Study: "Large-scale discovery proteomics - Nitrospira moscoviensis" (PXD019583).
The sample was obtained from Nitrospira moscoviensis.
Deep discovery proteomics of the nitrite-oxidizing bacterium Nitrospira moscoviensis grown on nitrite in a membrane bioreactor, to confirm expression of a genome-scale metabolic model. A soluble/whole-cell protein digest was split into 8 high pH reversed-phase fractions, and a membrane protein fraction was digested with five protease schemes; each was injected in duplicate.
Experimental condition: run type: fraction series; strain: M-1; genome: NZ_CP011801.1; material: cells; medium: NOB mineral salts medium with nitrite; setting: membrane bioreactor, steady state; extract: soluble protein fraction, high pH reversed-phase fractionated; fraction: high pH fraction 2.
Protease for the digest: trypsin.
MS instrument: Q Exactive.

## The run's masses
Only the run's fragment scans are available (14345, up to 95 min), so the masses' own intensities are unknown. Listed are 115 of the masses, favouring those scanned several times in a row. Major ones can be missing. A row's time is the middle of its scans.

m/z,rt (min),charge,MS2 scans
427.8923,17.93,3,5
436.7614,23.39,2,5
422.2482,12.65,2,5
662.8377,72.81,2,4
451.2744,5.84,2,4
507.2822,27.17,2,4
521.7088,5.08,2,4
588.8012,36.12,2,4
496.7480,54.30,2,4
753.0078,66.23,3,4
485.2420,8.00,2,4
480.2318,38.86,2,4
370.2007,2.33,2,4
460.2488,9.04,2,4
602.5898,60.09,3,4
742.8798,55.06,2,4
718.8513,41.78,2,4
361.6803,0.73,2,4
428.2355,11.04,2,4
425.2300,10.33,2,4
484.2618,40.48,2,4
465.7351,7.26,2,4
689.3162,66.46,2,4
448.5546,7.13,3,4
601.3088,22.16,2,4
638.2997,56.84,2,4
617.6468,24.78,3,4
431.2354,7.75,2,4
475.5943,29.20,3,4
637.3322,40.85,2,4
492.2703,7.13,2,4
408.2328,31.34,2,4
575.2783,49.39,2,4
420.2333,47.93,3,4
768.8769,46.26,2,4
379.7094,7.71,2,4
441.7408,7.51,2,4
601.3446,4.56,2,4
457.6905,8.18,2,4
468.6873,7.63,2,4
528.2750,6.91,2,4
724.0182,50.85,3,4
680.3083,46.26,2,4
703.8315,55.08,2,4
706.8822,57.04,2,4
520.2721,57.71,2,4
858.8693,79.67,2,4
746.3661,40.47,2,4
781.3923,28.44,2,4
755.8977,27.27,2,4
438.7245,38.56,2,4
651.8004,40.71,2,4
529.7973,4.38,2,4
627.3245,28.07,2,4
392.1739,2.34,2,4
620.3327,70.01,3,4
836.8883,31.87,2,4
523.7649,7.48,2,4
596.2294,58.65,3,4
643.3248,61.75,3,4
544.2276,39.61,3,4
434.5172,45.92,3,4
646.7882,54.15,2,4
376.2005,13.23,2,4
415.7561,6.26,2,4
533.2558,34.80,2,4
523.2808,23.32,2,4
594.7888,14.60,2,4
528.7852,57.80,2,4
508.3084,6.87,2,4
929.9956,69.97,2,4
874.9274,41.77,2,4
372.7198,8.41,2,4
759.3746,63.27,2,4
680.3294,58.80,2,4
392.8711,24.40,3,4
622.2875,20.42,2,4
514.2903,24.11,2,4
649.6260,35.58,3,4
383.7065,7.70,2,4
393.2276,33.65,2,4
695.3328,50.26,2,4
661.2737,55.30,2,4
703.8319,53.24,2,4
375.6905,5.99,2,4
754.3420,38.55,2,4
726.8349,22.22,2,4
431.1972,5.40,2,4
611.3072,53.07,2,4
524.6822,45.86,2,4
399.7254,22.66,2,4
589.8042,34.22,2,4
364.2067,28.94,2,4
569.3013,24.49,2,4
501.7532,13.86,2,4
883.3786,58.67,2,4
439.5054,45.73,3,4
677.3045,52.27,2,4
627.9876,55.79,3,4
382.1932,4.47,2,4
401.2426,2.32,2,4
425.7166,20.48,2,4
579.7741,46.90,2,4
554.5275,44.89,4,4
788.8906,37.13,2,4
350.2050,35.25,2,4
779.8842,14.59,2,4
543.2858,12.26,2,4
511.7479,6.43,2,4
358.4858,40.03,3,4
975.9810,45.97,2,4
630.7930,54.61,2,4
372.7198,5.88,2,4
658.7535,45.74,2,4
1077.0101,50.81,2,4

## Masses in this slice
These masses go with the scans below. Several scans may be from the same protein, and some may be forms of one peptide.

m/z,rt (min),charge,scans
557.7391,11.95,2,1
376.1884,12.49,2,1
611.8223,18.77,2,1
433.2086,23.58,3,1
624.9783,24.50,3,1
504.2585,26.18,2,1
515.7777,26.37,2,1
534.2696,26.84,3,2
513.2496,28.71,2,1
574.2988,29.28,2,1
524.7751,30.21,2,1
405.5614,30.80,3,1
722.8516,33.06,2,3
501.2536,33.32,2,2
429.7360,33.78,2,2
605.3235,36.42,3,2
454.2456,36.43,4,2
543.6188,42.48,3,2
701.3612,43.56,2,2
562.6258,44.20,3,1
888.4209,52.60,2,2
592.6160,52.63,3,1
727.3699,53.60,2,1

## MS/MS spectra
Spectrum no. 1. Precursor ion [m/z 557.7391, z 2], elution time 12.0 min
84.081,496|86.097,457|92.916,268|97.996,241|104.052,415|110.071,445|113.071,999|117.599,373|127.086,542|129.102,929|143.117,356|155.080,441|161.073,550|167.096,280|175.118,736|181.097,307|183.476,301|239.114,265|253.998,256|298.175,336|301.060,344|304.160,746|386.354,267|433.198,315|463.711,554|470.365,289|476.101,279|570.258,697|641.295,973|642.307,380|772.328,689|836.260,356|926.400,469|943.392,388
Candidates, best first:
1) GMGPMAHEER [high, 99%]
Protein: ATP-dependent zinc metalloprotease FtsH (ftsH, A0A0K2GHB2)
Labelled peaks:
| m/z | ion |
|---|---|
| 641.295 | y5 |
| 304.160 | y2 |
| 175.118 | y1 |
| 570.258 | y4 |
| 772.328 | y6 |
| 463.711 | y8^2 |
| 161.073 | a2 |
| 127.086 | internal GP-CO |
| 926.400 | y8 |
| 110.071 | immonium H |
| 155.080 | internal GP |
| 104.052 | immonium M |
| 433.198 | y3 |

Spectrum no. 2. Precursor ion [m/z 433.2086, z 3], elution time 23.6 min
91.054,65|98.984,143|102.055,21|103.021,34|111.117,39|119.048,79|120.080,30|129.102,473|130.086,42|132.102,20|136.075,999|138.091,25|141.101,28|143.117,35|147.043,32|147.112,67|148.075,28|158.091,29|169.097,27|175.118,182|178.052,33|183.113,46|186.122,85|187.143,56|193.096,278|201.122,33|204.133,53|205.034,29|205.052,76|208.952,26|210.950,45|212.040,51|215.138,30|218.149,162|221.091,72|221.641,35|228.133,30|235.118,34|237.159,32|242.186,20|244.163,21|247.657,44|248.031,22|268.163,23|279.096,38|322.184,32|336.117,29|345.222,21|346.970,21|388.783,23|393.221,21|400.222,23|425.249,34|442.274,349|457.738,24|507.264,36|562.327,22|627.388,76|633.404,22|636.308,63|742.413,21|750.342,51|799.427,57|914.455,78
Candidates, best first:
1) YGYDGDGKPAVR [high, 99%]
Protein: Teneurin NHL domain-containing protein (NITMOv2_3618, A0A0K2GGC8)
Labelled peaks:
| m/z | ion |
|---|---|
| 136.075 | immonium Y |
| 442.274 | y4 |
| 193.096 | a2 |
| 175.118 | y1 |
| 186.122 | internal GK |
| 914.455 | y9 |
| 627.388 | y6 |
| 221.091 | b2 |
| 799.427 | y8 |
| 279.096 | internal YD |
| 221.641 | y4^2 |
| 425.249 | y4-NH3 |
| 336.117 | internal GYD |
| 158.091 | y1-NH3 |
| 141.101 | internal PA-CO |
| 169.097 | internal PA |
| 457.738 | y9^2 |
| 400.222 | y8^2 |
| 268.163 | internal PAV |
| 345.222 | y3 |
| 742.413 | y7 |
Probably mixed in: LNENAFR/2 at m/z 432.22, with b2 228.133, y2 322.184, y3 393.221, y4 507.264, y5 636.308, y6 750.342

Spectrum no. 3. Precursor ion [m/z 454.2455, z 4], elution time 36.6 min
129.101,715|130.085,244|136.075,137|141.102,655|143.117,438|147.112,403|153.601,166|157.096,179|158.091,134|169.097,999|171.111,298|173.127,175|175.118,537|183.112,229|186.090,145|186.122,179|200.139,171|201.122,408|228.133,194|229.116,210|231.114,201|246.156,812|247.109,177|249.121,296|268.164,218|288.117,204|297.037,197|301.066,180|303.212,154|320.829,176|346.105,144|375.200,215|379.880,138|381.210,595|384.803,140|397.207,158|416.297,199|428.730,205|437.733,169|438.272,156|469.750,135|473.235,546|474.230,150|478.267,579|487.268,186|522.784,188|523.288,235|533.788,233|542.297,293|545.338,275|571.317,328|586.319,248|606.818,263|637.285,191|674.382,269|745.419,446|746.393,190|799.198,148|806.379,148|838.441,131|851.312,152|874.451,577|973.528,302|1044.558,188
Candidates, best first:
1) GKATDLSPAVEAEEIRK [high, 99%]
Protein: Trigger factor (tig, A0A0K2G6S9)
Labelled peaks:
| m/z | ion |
|---|---|
| 169.097 | b2-NH3 |
| 129.101 | y1-H2O |
| 381.210 | y10^3 |
| 478.267 | y8-H2O^2 |
| 874.451 | y7 |
| 473.235 | b5 |
| 745.419 | y6 |
| 143.117 | internal AV-CO |
| 201.122 | internal LS |
| 147.112 | y1 |
| 571.317 | y10^2 |
| 973.528 | y8 |
| 171.111 | internal AV |
| 545.338 | y4 |
| 674.382 | y5 |
| 586.319 | b6 |
| 130.085 | y1-NH3 |
| 523.288 | y9^2 iso1 |
| 183.112 | internal LS-H2O |
| 268.164 | internal PAV |
| 229.116 | internal DL |
| 428.730 | y7-H2O^2 |
| 288.117 | internal ATD |
| 416.297 | y3 |
| 522.784 | y9^2 |
| 1044.558 | y9 |
| 487.268 | y8^2 |
| 186.122 | b2 |
| 173.127 | internal LS-CO |
| 200.139 | y3-NH3^2 |
| 437.733 | y7^2 |
| 397.207 | internal PAVE |
| 303.212 | y2 |

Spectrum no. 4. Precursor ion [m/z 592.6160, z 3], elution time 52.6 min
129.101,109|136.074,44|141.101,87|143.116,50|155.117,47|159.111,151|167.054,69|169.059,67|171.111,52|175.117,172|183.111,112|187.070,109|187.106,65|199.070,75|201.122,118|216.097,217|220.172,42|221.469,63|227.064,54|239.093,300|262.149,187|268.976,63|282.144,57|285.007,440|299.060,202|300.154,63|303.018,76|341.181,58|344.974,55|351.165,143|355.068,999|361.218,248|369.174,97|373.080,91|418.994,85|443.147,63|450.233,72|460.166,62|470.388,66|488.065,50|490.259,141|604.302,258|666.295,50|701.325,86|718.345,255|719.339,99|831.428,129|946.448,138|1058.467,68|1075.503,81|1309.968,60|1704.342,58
Candidates, best first:
1) EGLSVSQEDLNNEVSR [high, 99%]
Protein: Trigger factor (tig, A0A0K2G6S9)
Labelled peaks:
| m/z | ion |
|---|---|
| 604.302 | y5 |
| 718.345 | y6 |
| 361.218 | y3 |
| 262.149 | y2 |
| 175.117 | y1 |
| 351.165 | y6-NH3^2 |
| 490.259 | y4 |
| 946.448 | y8 |
| 831.428 | y7 |
| 187.070 | b2 |
| 369.174 | b4-H2O |
| 1075.503 | y9 |
| 1058.467 | y9-NH3 |
| 169.059 | b2-H2O |
| 300.154 | b3 |
| 460.166 | internal SQED |
| 282.144 | b3-H2O |

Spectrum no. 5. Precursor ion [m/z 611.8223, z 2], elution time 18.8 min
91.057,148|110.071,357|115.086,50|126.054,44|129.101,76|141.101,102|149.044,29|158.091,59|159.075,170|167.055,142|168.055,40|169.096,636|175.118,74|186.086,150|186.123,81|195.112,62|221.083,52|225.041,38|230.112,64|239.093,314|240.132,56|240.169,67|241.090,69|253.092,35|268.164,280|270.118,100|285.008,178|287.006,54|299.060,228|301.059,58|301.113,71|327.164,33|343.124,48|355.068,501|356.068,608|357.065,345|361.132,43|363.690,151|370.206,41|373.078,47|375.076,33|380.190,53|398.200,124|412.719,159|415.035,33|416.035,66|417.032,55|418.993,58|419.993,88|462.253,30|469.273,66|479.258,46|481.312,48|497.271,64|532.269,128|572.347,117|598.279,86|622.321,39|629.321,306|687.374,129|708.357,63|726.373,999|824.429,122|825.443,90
Candidates, best first:
1) TGAPAVPPPSGSGK [high, 99%]
Protein: Large ribosomal subunit protein bL17 (rplQ, A0A0K2GAN0)
Labelled peaks:
| m/z | ion |
|---|---|
| 726.373 | y8 |
| 629.321 | y7 |
| 268.164 | internal PAV |
| 159.075 | b2 |
| 363.690 | y8^2 |
| 532.269 | y6 |
| 398.200 | b5 |
| 825.443 | y9 |
| 186.123 | y2-H2O |
| 129.101 | y1-H2O |
| 469.273 | a6 |
| 230.112 | b3 |
| 497.271 | b6 |
| 708.357 | y8-H2O |
| 240.132 | internal APA |
| 380.190 | b5-H2O |
| 479.258 | b6-H2O |
| 370.206 | a5 |
| 327.164 | b4 |

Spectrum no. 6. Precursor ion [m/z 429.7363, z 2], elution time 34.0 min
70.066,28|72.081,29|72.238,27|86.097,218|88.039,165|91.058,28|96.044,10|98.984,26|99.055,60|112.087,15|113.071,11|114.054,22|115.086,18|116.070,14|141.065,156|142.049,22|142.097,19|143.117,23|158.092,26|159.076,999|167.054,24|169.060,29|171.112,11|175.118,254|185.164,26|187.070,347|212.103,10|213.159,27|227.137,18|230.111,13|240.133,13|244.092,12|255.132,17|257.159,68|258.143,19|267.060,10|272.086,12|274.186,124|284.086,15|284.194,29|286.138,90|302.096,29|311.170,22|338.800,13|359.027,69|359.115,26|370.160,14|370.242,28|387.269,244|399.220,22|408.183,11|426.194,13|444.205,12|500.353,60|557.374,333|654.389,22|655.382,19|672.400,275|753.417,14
Candidates, best first:
1) DADGLIVR [high, 99%]
Protein: D-3-phosphoglycerate dehydrogenase (serA, A0A0K2GHQ9)
Labelled peaks:
| m/z | ion |
|---|---|
| 159.076 | a2 |
| 187.070 | b2 |
| 557.374 | y5 |
| 672.400 | y6 |
| 175.118 | y1 |
| 387.269 | y3 |
| 86.097 | immonium L/I |
| 88.039 | a1 |
| 274.186 | y2 |
| 286.138 | internal DGL |
| 257.159 | y2-NH3 |
| 500.353 | y4 |
| 284.194 | internal GLI |
| 302.096 | b3 |
| 169.060 | b2-H2O |
| 72.081 | immonium V |
| 370.242 | y3-NH3 |
| 213.159 | internal IV |
| 158.092 | y1-NH3 |
| 359.115 | b4 |
| 185.164 | internal IV-CO |
| 143.117 | internal GL-CO |
| 654.389 | y6-H2O |
| 399.220 | internal DGLI |
| 284.086 | b3-H2O |
| 112.087 | immonium R-NH3 |
| 244.092 | internal ADG |
| 171.112 | internal GL |

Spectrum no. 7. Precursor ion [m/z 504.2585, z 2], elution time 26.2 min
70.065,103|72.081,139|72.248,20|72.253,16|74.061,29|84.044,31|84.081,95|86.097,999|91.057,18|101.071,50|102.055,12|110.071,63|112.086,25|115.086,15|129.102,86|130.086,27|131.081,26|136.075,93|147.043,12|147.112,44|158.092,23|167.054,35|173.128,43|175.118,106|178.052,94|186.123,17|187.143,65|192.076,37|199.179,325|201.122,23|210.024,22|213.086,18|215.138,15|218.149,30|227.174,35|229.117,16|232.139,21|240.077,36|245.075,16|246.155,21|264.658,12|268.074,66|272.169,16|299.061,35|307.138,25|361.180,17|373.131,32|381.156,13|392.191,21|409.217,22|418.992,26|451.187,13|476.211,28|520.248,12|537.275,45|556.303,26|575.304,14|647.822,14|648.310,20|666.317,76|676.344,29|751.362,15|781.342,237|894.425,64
Candidates, best first:
1) IIDEQYAR [high, 99%]
Protein: ATP-dependent zinc metalloprotease FtsH (ftsH, A0A0K2GHB2)
Labelled peaks:
| m/z | ion |
|---|---|
| 86.097 | immonium L/I |
| 199.179 | a2 |
| 781.342 | y6 |
| 175.118 | y1 |
| 136.075 | immonium Y |
| 666.317 | y5 |
| 894.425 | y7 |
| 101.071 | immonium Q |
| 537.275 | y4 |
| 227.174 | b2 |
| 373.131 | internal DEQ |
| 84.044 | immonium E-H2O |
| 112.086 | immonium R-NH3 |
| 158.092 | y1-NH3 |
| 201.122 | internal ID-CO |
| 409.217 | y3 |
| 246.155 | y2 |
| 392.191 | y3-NH3 |
| 648.310 | y5-H2O |
| 245.075 | internal DE |
| 229.117 | internal ID |
| 102.055 | immonium E |
| 520.248 | y4-NH3 |

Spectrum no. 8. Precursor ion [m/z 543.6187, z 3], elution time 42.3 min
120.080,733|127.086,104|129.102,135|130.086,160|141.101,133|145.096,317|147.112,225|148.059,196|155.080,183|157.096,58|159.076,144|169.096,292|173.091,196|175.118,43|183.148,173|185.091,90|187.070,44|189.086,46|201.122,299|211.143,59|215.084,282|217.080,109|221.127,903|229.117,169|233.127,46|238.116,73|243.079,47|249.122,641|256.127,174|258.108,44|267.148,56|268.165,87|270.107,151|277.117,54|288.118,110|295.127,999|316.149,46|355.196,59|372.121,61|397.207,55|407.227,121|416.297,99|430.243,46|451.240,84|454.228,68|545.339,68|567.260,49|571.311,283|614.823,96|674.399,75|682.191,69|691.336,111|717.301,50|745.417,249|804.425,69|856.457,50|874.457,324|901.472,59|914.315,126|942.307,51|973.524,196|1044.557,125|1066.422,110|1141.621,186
Compared with scan 3, the neutral mass is about 185.12 Da lighter. Recurring here: that scan's y1, y3, y4, y6, y7, y8, y9 and y10^2. Moved by the same mass: scan 3's b5 to 288.118 (b3 here).
Candidates, best first:
1) ATDLSPAVEAEEIRK [high, 99%]
Protein: Trigger factor (tig, A0A0K2G6S9)
Labelled peaks:
| m/z | ion |
|---|---|
| 874.457 | y7 |
| 145.096 | a2 |
| 571.311 | y10^2 |
| 745.417 | y6 |
| 147.112 | y1 |
| 973.524 | y8 |
| 173.091 | b2 |
| 1141.621 | y10 |
| 155.080 | b2-H2O |
| 256.127 | internal SPA |
| 130.086 | y1-NH3 |
| 270.107 | b3-H2O |
| 129.102 | y1-H2O |
| 1044.557 | y9 |
| 288.118 | b3 |
| 416.297 | y3 |
| 614.823 | y11^2 |
| 268.165 | internal PAV |
| 238.116 | internal SPA-H2O |
| 545.339 | y4 |
| 355.196 | internal SPAV |
| 397.207 | internal PAVE |
| 856.457 | y7-H2O |
| 316.149 | internal DLS |

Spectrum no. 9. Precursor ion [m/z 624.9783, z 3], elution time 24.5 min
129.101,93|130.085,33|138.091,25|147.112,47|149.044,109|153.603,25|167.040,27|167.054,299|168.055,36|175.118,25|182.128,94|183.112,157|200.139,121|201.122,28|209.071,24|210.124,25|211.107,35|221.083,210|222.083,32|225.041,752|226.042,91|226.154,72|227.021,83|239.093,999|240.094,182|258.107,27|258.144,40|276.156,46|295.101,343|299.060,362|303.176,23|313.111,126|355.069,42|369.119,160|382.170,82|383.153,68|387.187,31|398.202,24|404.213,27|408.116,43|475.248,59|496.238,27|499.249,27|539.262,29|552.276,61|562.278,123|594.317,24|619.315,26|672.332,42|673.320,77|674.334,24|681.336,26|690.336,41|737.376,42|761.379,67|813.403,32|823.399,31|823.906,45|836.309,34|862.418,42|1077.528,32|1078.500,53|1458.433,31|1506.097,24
Candidates, best first:
1) QVGDLGPKDTTAQSAQEK [high, 99%]
Protein: Putative Sulfite reductase, contains SirA-like domain (NITMOv2_0334, A0A0K2G838)
Labelled peaks:
| m/z | ion |
|---|---|
| 562.278 | y5 |
| 200.139 | a2 |
| 129.101 | y1-H2O |
| 382.170 | b4-H2O |
| 673.320 | y6-NH3 |
| 383.153 | b4-NH3 |
| 761.379 | y7 |
| 552.276 | b6-H2O |
| 475.248 | y4 |
| 1078.500 | y10 |
| 147.112 | y1 |
| 276.156 | y2 |
| 823.906 | y16^2 iso1 |
| 737.376 | y14^2 |
| 862.418 | y8 |
| 672.332 | y6-H2O |
| 690.336 | y6 |
| 258.144 | y2-H2O |
| 211.107 | b2-NH3 |
| 130.085 | y1-NH3 |
| 823.399 | y16^2 |
| 387.187 | y3-NH3 |
| 404.213 | y3 |
| 496.238 | b5-NH3 |
| 210.124 | b2-H2O |
| 398.202 | internal GPKD |

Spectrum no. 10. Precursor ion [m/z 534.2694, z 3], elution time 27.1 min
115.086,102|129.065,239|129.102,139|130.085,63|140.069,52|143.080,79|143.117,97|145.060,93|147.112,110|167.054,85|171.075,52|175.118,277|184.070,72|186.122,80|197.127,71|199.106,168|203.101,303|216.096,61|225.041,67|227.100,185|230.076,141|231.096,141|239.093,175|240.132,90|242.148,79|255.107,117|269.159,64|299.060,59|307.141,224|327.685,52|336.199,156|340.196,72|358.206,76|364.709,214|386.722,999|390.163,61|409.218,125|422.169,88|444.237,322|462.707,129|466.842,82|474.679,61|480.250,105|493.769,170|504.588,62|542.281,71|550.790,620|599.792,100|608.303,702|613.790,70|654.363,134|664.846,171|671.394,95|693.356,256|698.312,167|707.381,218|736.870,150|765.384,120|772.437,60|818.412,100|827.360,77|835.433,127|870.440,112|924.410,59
Candidates, best first:
1) AGSGLDNVDTPAATRR [high, 99%]
Protein: D-3-phosphoglycerate dehydrogenase (serA, A0A0K2GHQ9)
Labelled peaks:
| m/z | ion |
|---|---|
| 386.722 | y7^2 |
| 608.303 | y11^2 |
| 550.790 | y10^2 |
| 444.237 | y8^2 |
| 175.118 | y1 |
| 693.356 | y13^2 |
| 129.065 | b2 |
| 664.846 | y12^2 |
| 493.769 | y9^2 |
| 199.106 | internal TP |
| 336.199 | y6^2 |
| 736.870 | y14^2 |
| 230.076 | internal DN |
| 654.363 | y6-NH3 |
| 765.384 | y15^2 |
| 255.107 | b4-H2O |
| 870.440 | y8-NH3 |
| 115.086 | internal AA-CO |
| 599.792 | y11-NH3^2 |
| 671.394 | y6 |
| 145.060 | internal GS |
| 240.132 | internal PAA |
| 143.080 | internal AA |
| 542.281 | y10-NH3^2 |
| 216.096 | b3 |
| 772.437 | y7 |
| 327.685 | y6-NH3^2 |

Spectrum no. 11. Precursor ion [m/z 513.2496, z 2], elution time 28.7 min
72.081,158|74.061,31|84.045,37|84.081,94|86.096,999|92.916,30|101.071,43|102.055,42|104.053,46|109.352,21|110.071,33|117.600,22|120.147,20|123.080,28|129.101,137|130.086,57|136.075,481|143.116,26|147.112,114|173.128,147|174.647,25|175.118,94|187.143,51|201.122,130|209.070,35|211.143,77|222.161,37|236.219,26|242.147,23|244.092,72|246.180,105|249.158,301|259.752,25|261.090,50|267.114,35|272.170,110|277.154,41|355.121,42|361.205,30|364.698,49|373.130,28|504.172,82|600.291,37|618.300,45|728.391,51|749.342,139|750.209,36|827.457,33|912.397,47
Candidates, best first:
1) IYMEQDVK [high, 99%]
Protein: ATP-dependent zinc metalloprotease FtsH (ftsH, A0A0K2GHB2)
Labelled peaks:
| m/z | ion |
|---|---|
| 86.096 | immonium L/I |
| 136.075 | immonium Y |
| 249.158 | a2 |
| 72.081 | immonium V |
| 749.342 | y6 |
| 129.101 | y1-H2O |
| 147.112 | y1 |
| 246.180 | y2 |
| 84.081 | immonium K-NH3 |
| 504.172 | internal MEQD |
| 244.092 | internal QD |
| 130.086 | y1-NH3 |
| 261.090 | internal ME |
| 912.397 | y7 |
| 104.053 | immonium M |
| 618.300 | y5 |
| 101.071 | immonium Q |
| 355.121 | internal EQD-H2O |
| 102.055 | immonium E |
| 277.154 | b2 |
| 600.291 | y5-H2O |
| 84.045 | immonium E-H2O |
| 361.205 | y3 |
| 373.130 | internal EQD |

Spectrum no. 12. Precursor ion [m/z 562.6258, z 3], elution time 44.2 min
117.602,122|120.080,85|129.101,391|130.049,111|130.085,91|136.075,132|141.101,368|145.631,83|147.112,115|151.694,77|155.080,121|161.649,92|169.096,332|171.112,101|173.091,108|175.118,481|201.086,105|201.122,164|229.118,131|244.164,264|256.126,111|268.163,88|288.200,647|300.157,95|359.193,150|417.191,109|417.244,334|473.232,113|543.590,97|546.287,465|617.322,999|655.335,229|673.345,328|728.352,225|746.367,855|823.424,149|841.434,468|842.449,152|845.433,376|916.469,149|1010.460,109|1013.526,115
Against scan 3, this peptide measures about 128.10 Da lighter. Shared peaks include that scan's b5. Shifted by that mass: scan 3's y2 to 175.118 (y1 here), y3 to 288.200 (y2 here), y4 to 417.244 (y3 here), y5 to 546.287 (y4 here), y6 to 617.322 (y5 here).
Candidates, best first:
1) GKATDLSPAVEAEEIR [high, 99%]
Protein: Trigger factor (tig, A0A0K2G6S9)
Labelled peaks:
| m/z | ion |
|---|---|
| 617.322 | y5 |
| 746.367 | y6 |
| 288.200 | y2 |
| 175.118 | y1 |
| 841.434 | b9 |
| 546.287 | y4 |
| 845.433 | y7 |
| 417.244 | y3 |
| 169.096 | b2-NH3 |
| 673.345 | b7 |
| 655.335 | b7-H2O |
| 728.352 | y6-H2O |
| 201.122 | internal LS |
| 823.424 | b9-H2O |
| 916.469 | y8 |
| 229.118 | internal DL |
| 155.080 | internal AT-H2O |
| 1013.526 | y9 |
| 473.232 | b5 |
| 256.126 | internal SPA |
| 173.091 | internal AT |
| 201.086 | internal EA |
| 171.112 | internal AV |
| 300.157 | y5-H2O^2 |
| 268.163 | internal PAV |
| 120.080 | b3-H2O^2 |

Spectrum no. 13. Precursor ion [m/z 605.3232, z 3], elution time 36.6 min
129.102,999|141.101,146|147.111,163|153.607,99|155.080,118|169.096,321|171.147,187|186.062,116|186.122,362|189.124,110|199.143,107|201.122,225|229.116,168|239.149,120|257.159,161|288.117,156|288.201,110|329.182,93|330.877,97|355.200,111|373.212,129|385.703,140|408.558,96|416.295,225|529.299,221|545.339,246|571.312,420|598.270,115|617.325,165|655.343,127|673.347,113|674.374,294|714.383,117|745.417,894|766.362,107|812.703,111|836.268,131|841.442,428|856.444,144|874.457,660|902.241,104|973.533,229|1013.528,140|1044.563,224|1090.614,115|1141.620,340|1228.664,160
The same neutral mass as scan 3, at another charge and at about the same time. Recurring here: that scan's y3, y4, y5, y6, y7, y8, y9 and y10^2.
Candidates, best first:
1) GKATDLSPAVEAEEIRK [high, 99%]
Protein: Trigger factor (tig, A0A0K2G6S9)
Labelled peaks:
| m/z | ion |
|---|---|
| 129.102 | y1-H2O |
| 745.417 | y6 |
| 874.457 | y7 |
| 841.442 | b9 |
| 571.312 | y10^2 |
| 186.122 | b2 |
| 1141.620 | y10 |
| 169.096 | b2-NH3 |
| 674.374 | y5 |
| 545.339 | y4 |
| 973.533 | y8 |
| 201.122 | internal LS |
| 416.295 | y3 |
| 1044.563 | y9 |
| 229.116 | internal DL |
| 147.111 | y1 |
| 257.159 | b3 |
| 1228.664 | y11 |
| 288.117 | internal ATD |
| 856.444 | y7-H2O |
| 385.703 | b8^2 |
| 373.212 | y6^2 |
| 655.343 | b7-H2O |
| 239.149 | b3-H2O |
| 673.347 | b7 |
| 329.182 | y5-NH3^2 |

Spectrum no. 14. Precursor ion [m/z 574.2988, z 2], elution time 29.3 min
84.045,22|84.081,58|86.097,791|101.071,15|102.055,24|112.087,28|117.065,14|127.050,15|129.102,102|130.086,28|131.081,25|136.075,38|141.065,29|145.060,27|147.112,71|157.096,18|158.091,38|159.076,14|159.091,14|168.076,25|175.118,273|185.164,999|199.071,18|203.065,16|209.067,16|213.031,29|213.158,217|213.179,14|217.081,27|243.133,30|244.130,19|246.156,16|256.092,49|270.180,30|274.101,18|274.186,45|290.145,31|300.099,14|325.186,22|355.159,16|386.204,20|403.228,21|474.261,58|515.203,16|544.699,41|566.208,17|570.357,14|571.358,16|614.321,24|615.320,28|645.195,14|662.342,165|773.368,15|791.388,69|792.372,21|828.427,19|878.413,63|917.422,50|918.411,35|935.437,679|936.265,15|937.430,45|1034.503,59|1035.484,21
Candidates, best first:
1) LVGSESTALDR [high, 99%]
Protein: Uncharacterized protein (NITMOv2_4221, A0A0K2GI29)
Labelled peaks:
| m/z | ion |
|---|---|
| 185.164 | a2 |
| 86.097 | immonium L/I |
| 935.437 | y9 |
| 175.118 | y1 |
| 213.158 | b2 |
| 662.342 | y6 |
| 129.102 | internal VG-CO |
| 791.388 | y7 |
| 878.413 | y8 |
| 1034.503 | y10 |
| 474.261 | y4 |
| 917.422 | y9-H2O |
| 256.092 | internal GSE-H2O |
| 158.091 | y1-NH3 |
| 918.411 | y9-NH3 |
| 290.145 | y2 |
| 270.180 | b3 |
| 112.087 | immonium R-NH3 |
| 217.081 | internal SE |
| 145.060 | internal GS |
| 102.055 | immonium E |
| 84.045 | immonium E-H2O |
| 403.228 | y3 |
| 386.204 | y3-NH3 |
| 244.130 | internal VGS |
| 274.101 | internal GSE |
| 199.071 | internal SE-H2O |
| 157.096 | internal VG |
| 127.050 | internal GS-H2O |
| 773.368 | y7-H2O |
| 117.065 | internal GS-CO |

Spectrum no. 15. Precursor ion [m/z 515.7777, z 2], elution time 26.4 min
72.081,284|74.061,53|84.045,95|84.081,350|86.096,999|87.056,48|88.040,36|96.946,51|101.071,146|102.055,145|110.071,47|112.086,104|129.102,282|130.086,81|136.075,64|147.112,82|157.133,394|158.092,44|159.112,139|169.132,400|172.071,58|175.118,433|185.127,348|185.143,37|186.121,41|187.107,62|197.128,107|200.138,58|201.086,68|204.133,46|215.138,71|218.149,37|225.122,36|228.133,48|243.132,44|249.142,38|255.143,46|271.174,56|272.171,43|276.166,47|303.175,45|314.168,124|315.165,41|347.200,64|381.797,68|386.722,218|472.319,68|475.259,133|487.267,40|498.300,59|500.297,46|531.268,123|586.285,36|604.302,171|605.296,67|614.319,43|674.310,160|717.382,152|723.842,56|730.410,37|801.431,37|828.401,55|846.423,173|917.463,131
Candidates, best first:
1) LAELEQATR [high, 99%]
Protein: Endonuclease MutS2 (mutS, A0A0K2GA17)
Labelled peaks:
| m/z | ion |
|---|---|
| 86.096 | immonium L/I |
| 175.118 | y1 |
| 157.133 | a2 |
| 185.127 | b2 |
| 846.423 | y7 |
| 604.302 | y5 |
| 717.382 | y6 |
| 101.071 | immonium Q |
| 102.055 | immonium E |
| 475.259 | y4 |
| 917.463 | y8 |
| 314.168 | b3 |
| 112.086 | immonium R-NH3 |
| 84.045 | immonium E-H2O |
| 215.138 | internal EL-CO |
| 201.086 | internal AE |
| 347.200 | y3 |
| 74.061 | immonium T |
| 276.166 | y2 |
| 158.092 | y1-NH3 |
| 243.132 | internal EL |
| 586.285 | y5-H2O |
| 225.122 | internal EL-H2O |

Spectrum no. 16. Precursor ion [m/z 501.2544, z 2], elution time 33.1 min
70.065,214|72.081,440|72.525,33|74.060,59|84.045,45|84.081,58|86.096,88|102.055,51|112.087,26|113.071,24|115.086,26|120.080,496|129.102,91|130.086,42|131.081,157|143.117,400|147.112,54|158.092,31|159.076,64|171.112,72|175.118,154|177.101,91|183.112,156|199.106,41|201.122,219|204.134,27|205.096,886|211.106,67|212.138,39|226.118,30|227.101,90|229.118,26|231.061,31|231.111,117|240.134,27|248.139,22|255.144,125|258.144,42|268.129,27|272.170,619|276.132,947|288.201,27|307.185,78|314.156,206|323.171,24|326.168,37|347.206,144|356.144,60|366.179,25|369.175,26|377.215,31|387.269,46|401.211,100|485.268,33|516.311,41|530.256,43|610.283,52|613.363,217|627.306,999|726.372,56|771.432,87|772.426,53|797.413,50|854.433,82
Candidates, best first:
1) FGAVPEEPR [high, 99%]
Protein: Putative Sulfite reductase, contains SirA-like domain (NITMOv2_0334, A0A0K2G838)
Labelled peaks:
| m/z | ion |
|---|---|
| 627.306 | y5 |
| 276.132 | b3 |
| 205.096 | b2 |
| 272.170 | y2 |
| 120.080 | immonium F |
| 72.081 | immonium V |
| 143.117 | internal AV-CO |
| 70.065 | immonium P |
| 314.156 | y5^2 |
| 175.118 | y1 |
| 255.144 | y2-NH3 |
| 401.211 | y3 |
| 177.101 | a2 |
| 227.101 | internal PE |
| 854.433 | y8 |
| 171.112 | internal AV |
| 356.144 | internal PEE |
| 726.372 | y6 |
| 610.283 | y5-NH3 |
| 102.055 | immonium E |
| 797.413 | y7 |
| 84.045 | immonium E-H2O |
| 530.256 | y4 |
| 199.106 | internal PE-CO |
| 326.168 | internal VPE |
| 158.092 | y1-NH3 |
| 112.087 | immonium R-NH3 |
| 248.139 | a3 |

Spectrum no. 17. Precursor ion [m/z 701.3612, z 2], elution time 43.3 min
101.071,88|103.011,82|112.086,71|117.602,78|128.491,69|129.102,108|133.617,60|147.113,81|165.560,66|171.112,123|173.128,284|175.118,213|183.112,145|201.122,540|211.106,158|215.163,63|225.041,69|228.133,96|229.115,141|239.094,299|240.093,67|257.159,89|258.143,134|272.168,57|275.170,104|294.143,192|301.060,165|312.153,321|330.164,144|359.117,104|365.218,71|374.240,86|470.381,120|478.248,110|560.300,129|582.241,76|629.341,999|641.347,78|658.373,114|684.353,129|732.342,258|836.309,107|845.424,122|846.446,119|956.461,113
Candidates, best first:
1) EVTVQLGDADVQK [high, 99%]
Protein: DUF3386 family protein (NITMOv2_2388, A0A0K2GCX5)
Labelled peaks:
| m/z | ion |
|---|---|
| 201.122 | a2 |
| 312.153 | b3-H2O |
| 732.342 | y7 |
| 211.106 | b2-H2O |
| 330.164 | b3 |
| 229.115 | b2 |
| 258.143 | y2-NH3 |
| 560.300 | y5 |
| 845.424 | y8 |
| 956.461 | y9-NH3 |
| 478.248 | y9-H2O^2 |
| 129.102 | y1-H2O |
| 275.170 | y2 |
| 359.117 | internal GDAD |
| 257.159 | y2-H2O |
| 101.071 | immonium Q |
| 374.240 | y3 |
| 147.113 | y1 |

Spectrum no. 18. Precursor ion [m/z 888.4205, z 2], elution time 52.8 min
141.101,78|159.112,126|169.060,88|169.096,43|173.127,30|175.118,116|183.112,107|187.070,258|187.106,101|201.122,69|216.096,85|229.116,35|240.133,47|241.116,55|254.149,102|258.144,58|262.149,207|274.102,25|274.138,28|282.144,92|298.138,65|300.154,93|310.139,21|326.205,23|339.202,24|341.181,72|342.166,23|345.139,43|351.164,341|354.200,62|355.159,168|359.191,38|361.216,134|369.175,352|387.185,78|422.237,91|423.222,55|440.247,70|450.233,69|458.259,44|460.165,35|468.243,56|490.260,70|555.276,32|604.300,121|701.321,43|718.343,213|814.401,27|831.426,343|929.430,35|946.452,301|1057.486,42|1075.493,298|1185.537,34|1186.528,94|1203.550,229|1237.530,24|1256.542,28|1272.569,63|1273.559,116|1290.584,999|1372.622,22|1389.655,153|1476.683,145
Same neutral mass as scan 4, at another charge and at about the same time. The peaks in common include that scan's y2, y3, y4, y5, y6, y7, y8 and y9.
Candidates, best first:
1) EGLSVSQEDLNNEVSR [high, 99%]
Protein: Trigger factor (tig, A0A0K2G6S9)
Labelled peaks:
| m/z | ion |
|---|---|
| 1290.584 | y11 |
| 369.175 | b4-H2O |
| 831.426 | y7 |
| 946.452 | y8 |
| 1075.493 | y9 |
| 187.070 | b2 |
| 1203.550 | y10 |
| 718.343 | y6 |
| 262.149 | y2 |
| 1389.655 | y12 |
| 1476.683 | y13 |
| 361.216 | y3 |
| 159.112 | internal SV-CO |
| 604.300 | y5 |
| 1273.559 | y11-NH3 |
| 175.118 | y1 |
| 183.112 | internal LS-H2O |
| 187.106 | internal SV |
| 1186.528 | y10-NH3 |
| 300.154 | b3 |
| 282.144 | b3-H2O |
| 169.060 | b2-H2O |
| 216.096 | internal SQ |
| 387.185 | b4 |
| 490.260 | y4 |
| 201.122 | internal LS |
| 1272.569 | y11-H2O |
| 258.144 | internal GLS |
| 468.243 | b5-H2O |
| 240.133 | internal GLS-H2O |
| 345.139 | internal SQE |
| 169.096 | internal SV-H2O |
| 701.321 | y6-NH3 |
| 1057.486 | y9-H2O |
| 359.191 | a4 |
| 460.165 | internal SQED |
| 929.430 | y8-NH3 |
| 229.116 | internal DL |
| 1185.537 | y10-H2O |
| 555.276 | b6-H2O |
| 173.127 | internal LS-CO |
| 274.138 | internal SVS |
| 814.401 | y7-NH3 |
| 1372.622 | y12-NH3 |

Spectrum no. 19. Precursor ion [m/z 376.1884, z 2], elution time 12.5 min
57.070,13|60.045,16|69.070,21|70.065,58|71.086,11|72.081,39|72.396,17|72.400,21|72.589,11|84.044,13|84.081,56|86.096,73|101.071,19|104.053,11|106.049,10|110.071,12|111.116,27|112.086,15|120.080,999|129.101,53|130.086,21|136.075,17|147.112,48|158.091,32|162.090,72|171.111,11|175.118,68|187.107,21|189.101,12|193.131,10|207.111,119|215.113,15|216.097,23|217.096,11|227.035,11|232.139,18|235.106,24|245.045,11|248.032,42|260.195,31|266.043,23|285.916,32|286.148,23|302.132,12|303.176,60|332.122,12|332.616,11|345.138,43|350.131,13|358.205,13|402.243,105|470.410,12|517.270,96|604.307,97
Candidates, best first:
1) FSDVAGR [high, 99%]
Protein: Large ribosomal subunit protein bL17 (rplQ, A0A0K2GAN0)
Labelled peaks:
| m/z | ion |
|---|---|
| 120.080 | immonium F |
| 207.111 | a2 |
| 402.243 | y4 |
| 604.307 | y6 |
| 517.270 | y5 |
| 175.118 | y1 |
| 303.176 | y3 |
| 72.081 | immonium V |
| 158.091 | y1-NH3 |
| 235.106 | b2 |
| 286.148 | y3-NH3 |
| 232.139 | y2 |
| 60.045 | immonium S |
| 112.086 | immonium R-NH3 |
| 215.113 | y2-NH3 |
| 350.131 | b3 |
| 332.122 | b3-H2O |
| 302.132 | internal SDV |
| 171.111 | internal VA |
| 217.096 | b2-H2O |

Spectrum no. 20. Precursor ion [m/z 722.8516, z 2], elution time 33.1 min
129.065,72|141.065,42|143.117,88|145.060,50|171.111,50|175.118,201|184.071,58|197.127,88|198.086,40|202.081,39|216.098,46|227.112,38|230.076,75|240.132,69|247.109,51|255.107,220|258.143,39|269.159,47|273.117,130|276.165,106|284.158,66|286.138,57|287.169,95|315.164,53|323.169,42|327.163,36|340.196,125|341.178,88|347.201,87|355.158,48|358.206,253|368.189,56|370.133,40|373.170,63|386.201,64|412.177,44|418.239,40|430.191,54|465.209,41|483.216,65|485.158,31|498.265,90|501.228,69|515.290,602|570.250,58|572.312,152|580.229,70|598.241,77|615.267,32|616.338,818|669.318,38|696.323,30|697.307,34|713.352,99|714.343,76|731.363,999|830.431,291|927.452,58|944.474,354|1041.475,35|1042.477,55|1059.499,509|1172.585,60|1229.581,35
Relative to scan 10, this peptide measures about 156.10 Da lighter. The peaks in common include that scan's b2, b3 and y1. Shifted by that mass: scan 10's y6 to 515.290 (y5 here), y7 to 616.338 (y6 here).
Candidates, best first:
1) AGSGLDNVDTPAATR [high, 99%]
Protein: D-3-phosphoglycerate dehydrogenase (serA, A0A0K2GHQ9)
Labelled peaks:
| m/z | ion |
|---|---|
| 731.363 | y7 |
| 616.338 | y6 |
| 515.290 | y5 |
| 1059.499 | y10 |
| 944.474 | y9 |
| 830.431 | y8 |
| 358.206 | a5 |
| 255.107 | b4-H2O |
| 175.118 | y1 |
| 273.117 | b4 |
| 276.165 | y2 |
| 713.352 | y7-H2O |
| 498.265 | y5-NH3 |
| 143.117 | internal GL-CO |
| 341.178 | internal TPAA |
| 347.201 | y3 |
| 598.241 | b7-NH3 |
| 714.343 | b8 |
| 230.076 | internal DN |
| 129.065 | b2 |
| 240.132 | internal PAA |
| 501.228 | b6 |
| 483.216 | b6-H2O |
| 386.201 | b5 |
| 373.170 | internal SGLD |
| 1172.585 | y11 |
| 184.071 | internal GSG-H2O |
| 927.452 | y9-NH3 |
| 286.138 | internal GLD |
| 368.189 | b5-H2O |
| 1042.477 | y10-NH3 |
| 430.191 | internal NVDT |
| 315.164 | internal GSGL |
| 171.111 | internal GL |
| 145.060 | internal GS |
| 216.098 | b3 |
| 198.086 | b3-H2O |
| 418.239 | y4 |
| 258.143 | internal SGL |
| 202.081 | internal GSG |
| 697.307 | b8-NH3 |
| 615.267 | b7 |
| 696.323 | b8-H2O |

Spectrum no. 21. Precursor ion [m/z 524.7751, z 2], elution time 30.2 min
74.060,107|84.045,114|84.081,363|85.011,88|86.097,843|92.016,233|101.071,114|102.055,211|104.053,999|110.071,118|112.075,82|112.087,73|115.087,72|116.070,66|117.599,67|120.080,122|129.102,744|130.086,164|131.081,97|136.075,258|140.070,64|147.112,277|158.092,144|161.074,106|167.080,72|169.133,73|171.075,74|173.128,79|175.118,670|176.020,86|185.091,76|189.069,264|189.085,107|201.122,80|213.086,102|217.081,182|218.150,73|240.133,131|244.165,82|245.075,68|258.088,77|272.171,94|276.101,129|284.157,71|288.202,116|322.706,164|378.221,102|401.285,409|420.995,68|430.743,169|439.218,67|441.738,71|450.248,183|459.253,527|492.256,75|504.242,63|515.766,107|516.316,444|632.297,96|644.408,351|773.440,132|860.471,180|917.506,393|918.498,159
Candidates, best first: not identified

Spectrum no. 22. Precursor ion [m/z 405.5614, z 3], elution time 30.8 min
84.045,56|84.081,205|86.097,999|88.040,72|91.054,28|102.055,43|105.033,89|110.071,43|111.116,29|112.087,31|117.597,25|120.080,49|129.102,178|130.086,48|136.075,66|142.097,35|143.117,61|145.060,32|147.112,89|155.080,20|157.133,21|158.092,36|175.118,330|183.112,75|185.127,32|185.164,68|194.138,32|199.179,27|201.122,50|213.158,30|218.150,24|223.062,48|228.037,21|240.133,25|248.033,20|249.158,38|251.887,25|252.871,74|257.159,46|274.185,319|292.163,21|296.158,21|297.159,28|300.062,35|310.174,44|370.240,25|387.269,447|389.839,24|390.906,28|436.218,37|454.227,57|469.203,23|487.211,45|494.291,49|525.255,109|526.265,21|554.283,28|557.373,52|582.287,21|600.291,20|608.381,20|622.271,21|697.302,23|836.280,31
Relative to scan 6, this peptide measures about 356.20 Da heavier. Shared peaks include scan 6's y1, y2, y3 and y5.
Candidates, best first:
1) EVKDADGLIVR [fairly high, 90%]
Protein: D-3-phosphoglycerate dehydrogenase (serA, A0A0K2GHQ9)
Labelled peaks:
| m/z | ion |
|---|---|
| 86.097 | immonium L/I |
| 387.269 | y3 |
| 175.118 | y1 |
| 274.185 | y2 |
| 84.081 | immonium K-NH3 |
| 88.040 | immonium D |
| 185.164 | internal IV-CO |
| 454.227 | b4-H2O |
| 84.045 | immonium E-H2O |
| 557.373 | y5 |
| 201.122 | a2 |
| 257.159 | y2-NH3 |
| 102.055 | a1 |
| 158.092 | y1-NH3 |
| 194.138 | y3^2 |
| 112.087 | immonium R-NH3 |
| 213.158 | internal IV |
| 370.240 | y3-NH3 |

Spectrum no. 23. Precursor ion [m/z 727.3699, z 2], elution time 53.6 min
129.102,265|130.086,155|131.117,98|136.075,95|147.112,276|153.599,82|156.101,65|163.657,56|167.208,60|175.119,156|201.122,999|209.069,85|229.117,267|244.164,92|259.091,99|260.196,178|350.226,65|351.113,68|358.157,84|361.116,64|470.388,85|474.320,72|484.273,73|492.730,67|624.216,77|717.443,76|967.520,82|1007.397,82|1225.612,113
Candidates, best first:
1) DIEESYKDTILK [high, 99%]
Protein: Trigger factor (tig, A0A0K2G6S9)
Labelled peaks:
| m/z | ion |
|---|---|
| 201.122 | a2 |
| 147.112 | y1 |
| 229.117 | b2 |
| 129.102 | y1-H2O |
| 260.196 | y2 |
| 130.086 | y1-NH3 |
| 1225.612 | y10 |
| 259.091 | internal EE |
| 136.075 | immonium Y |
| 358.157 | b3 |
| 967.520 | y8 |
| 717.443 | y6 |
| 484.273 | y8^2 |
| 474.320 | y4 |
| 350.226 | y6-H2O^2 |

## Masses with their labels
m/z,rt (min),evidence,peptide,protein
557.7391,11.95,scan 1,GMGPMAHEER,ftsH
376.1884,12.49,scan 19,FSDVAGR,rplQ
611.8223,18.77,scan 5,TGAPAVPPPSGSGK,rplQ
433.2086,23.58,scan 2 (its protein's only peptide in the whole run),YGYDGDGKPAVR,Teneurin NHL domain-containing protein (A0A0K2GGC8) (rests on one peptide)
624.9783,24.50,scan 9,QVGDLGPKDTTAQSAQEK,"Putative Sulfite reductase, contains SirA-like domain (A0A0K2G838)"
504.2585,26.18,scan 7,IIDEQYAR,ftsH
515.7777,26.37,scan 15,LAELEQATR,mutS
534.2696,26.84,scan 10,AGSGLDNVDTPAATRR,serA
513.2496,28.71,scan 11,IYMEQDVK,ftsH
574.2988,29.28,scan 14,LVGSESTALDR,Uncharacterized protein (A0A0K2GI29)
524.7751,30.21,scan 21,unlabelled,-
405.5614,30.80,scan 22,EVKDADGLIVR,serA
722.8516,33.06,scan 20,AGSGLDNVDTPAATR,serA
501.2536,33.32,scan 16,FGAVPEEPR,"Putative Sulfite reductase, contains SirA-like domain (A0A0K2G838)"
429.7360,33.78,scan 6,DADGLIVR,serA
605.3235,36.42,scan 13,GKATDLSPAVEAEEIRK,tig
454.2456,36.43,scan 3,GKATDLSPAVEAEEIRK,tig
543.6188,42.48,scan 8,ATDLSPAVEAEEIRK,tig
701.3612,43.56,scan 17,EVTVQLGDADVQK,DUF3386 family protein (A0A0K2GCX5)
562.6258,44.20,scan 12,GKATDLSPAVEAEEIR,tig
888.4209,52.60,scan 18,EGLSVSQEDLNNEVSR,tig
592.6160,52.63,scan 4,EGLSVSQEDLNNEVSR,tig
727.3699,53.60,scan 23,DIEESYKDTILK,tig

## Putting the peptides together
- Scans 1, 7 and 11: 3 peptides of ATP-dependent zinc metalloprotease FtsH (ftsH, A0A0K2GHB2). These scans cover residues 147-154, 267-276 and 557-564 of its 601 residues.
- Scans 3, 4, 8, 12, 13, 18 and 23: 5 peptides of Trigger factor (tig, A0A0K2G6S9). These scans cover residues 291-302, 335-351 and 377-392 of its 440 residues.
- Scans 5 and 19: 2 peptides of Large ribosomal subunit protein bL17 (rplQ, A0A0K2GAN0). These scans cover residues 80-86 and 127-140 of its 142 residues.
- Scans 6, 10, 20 and 22: 4 peptides of D-3-phosphoglycerate dehydrogenase (serA, A0A0K2GHQ9). These scans cover residues 42-52 and 74-89 of its 531 residues.
- Scans 9 and 16: 2 peptides of Putative Sulfite reductase, contains SirA-like domain (NITMOv2_0334, A0A0K2G838). These scans cover residues 683-700 and 724-732 of its 832 residues.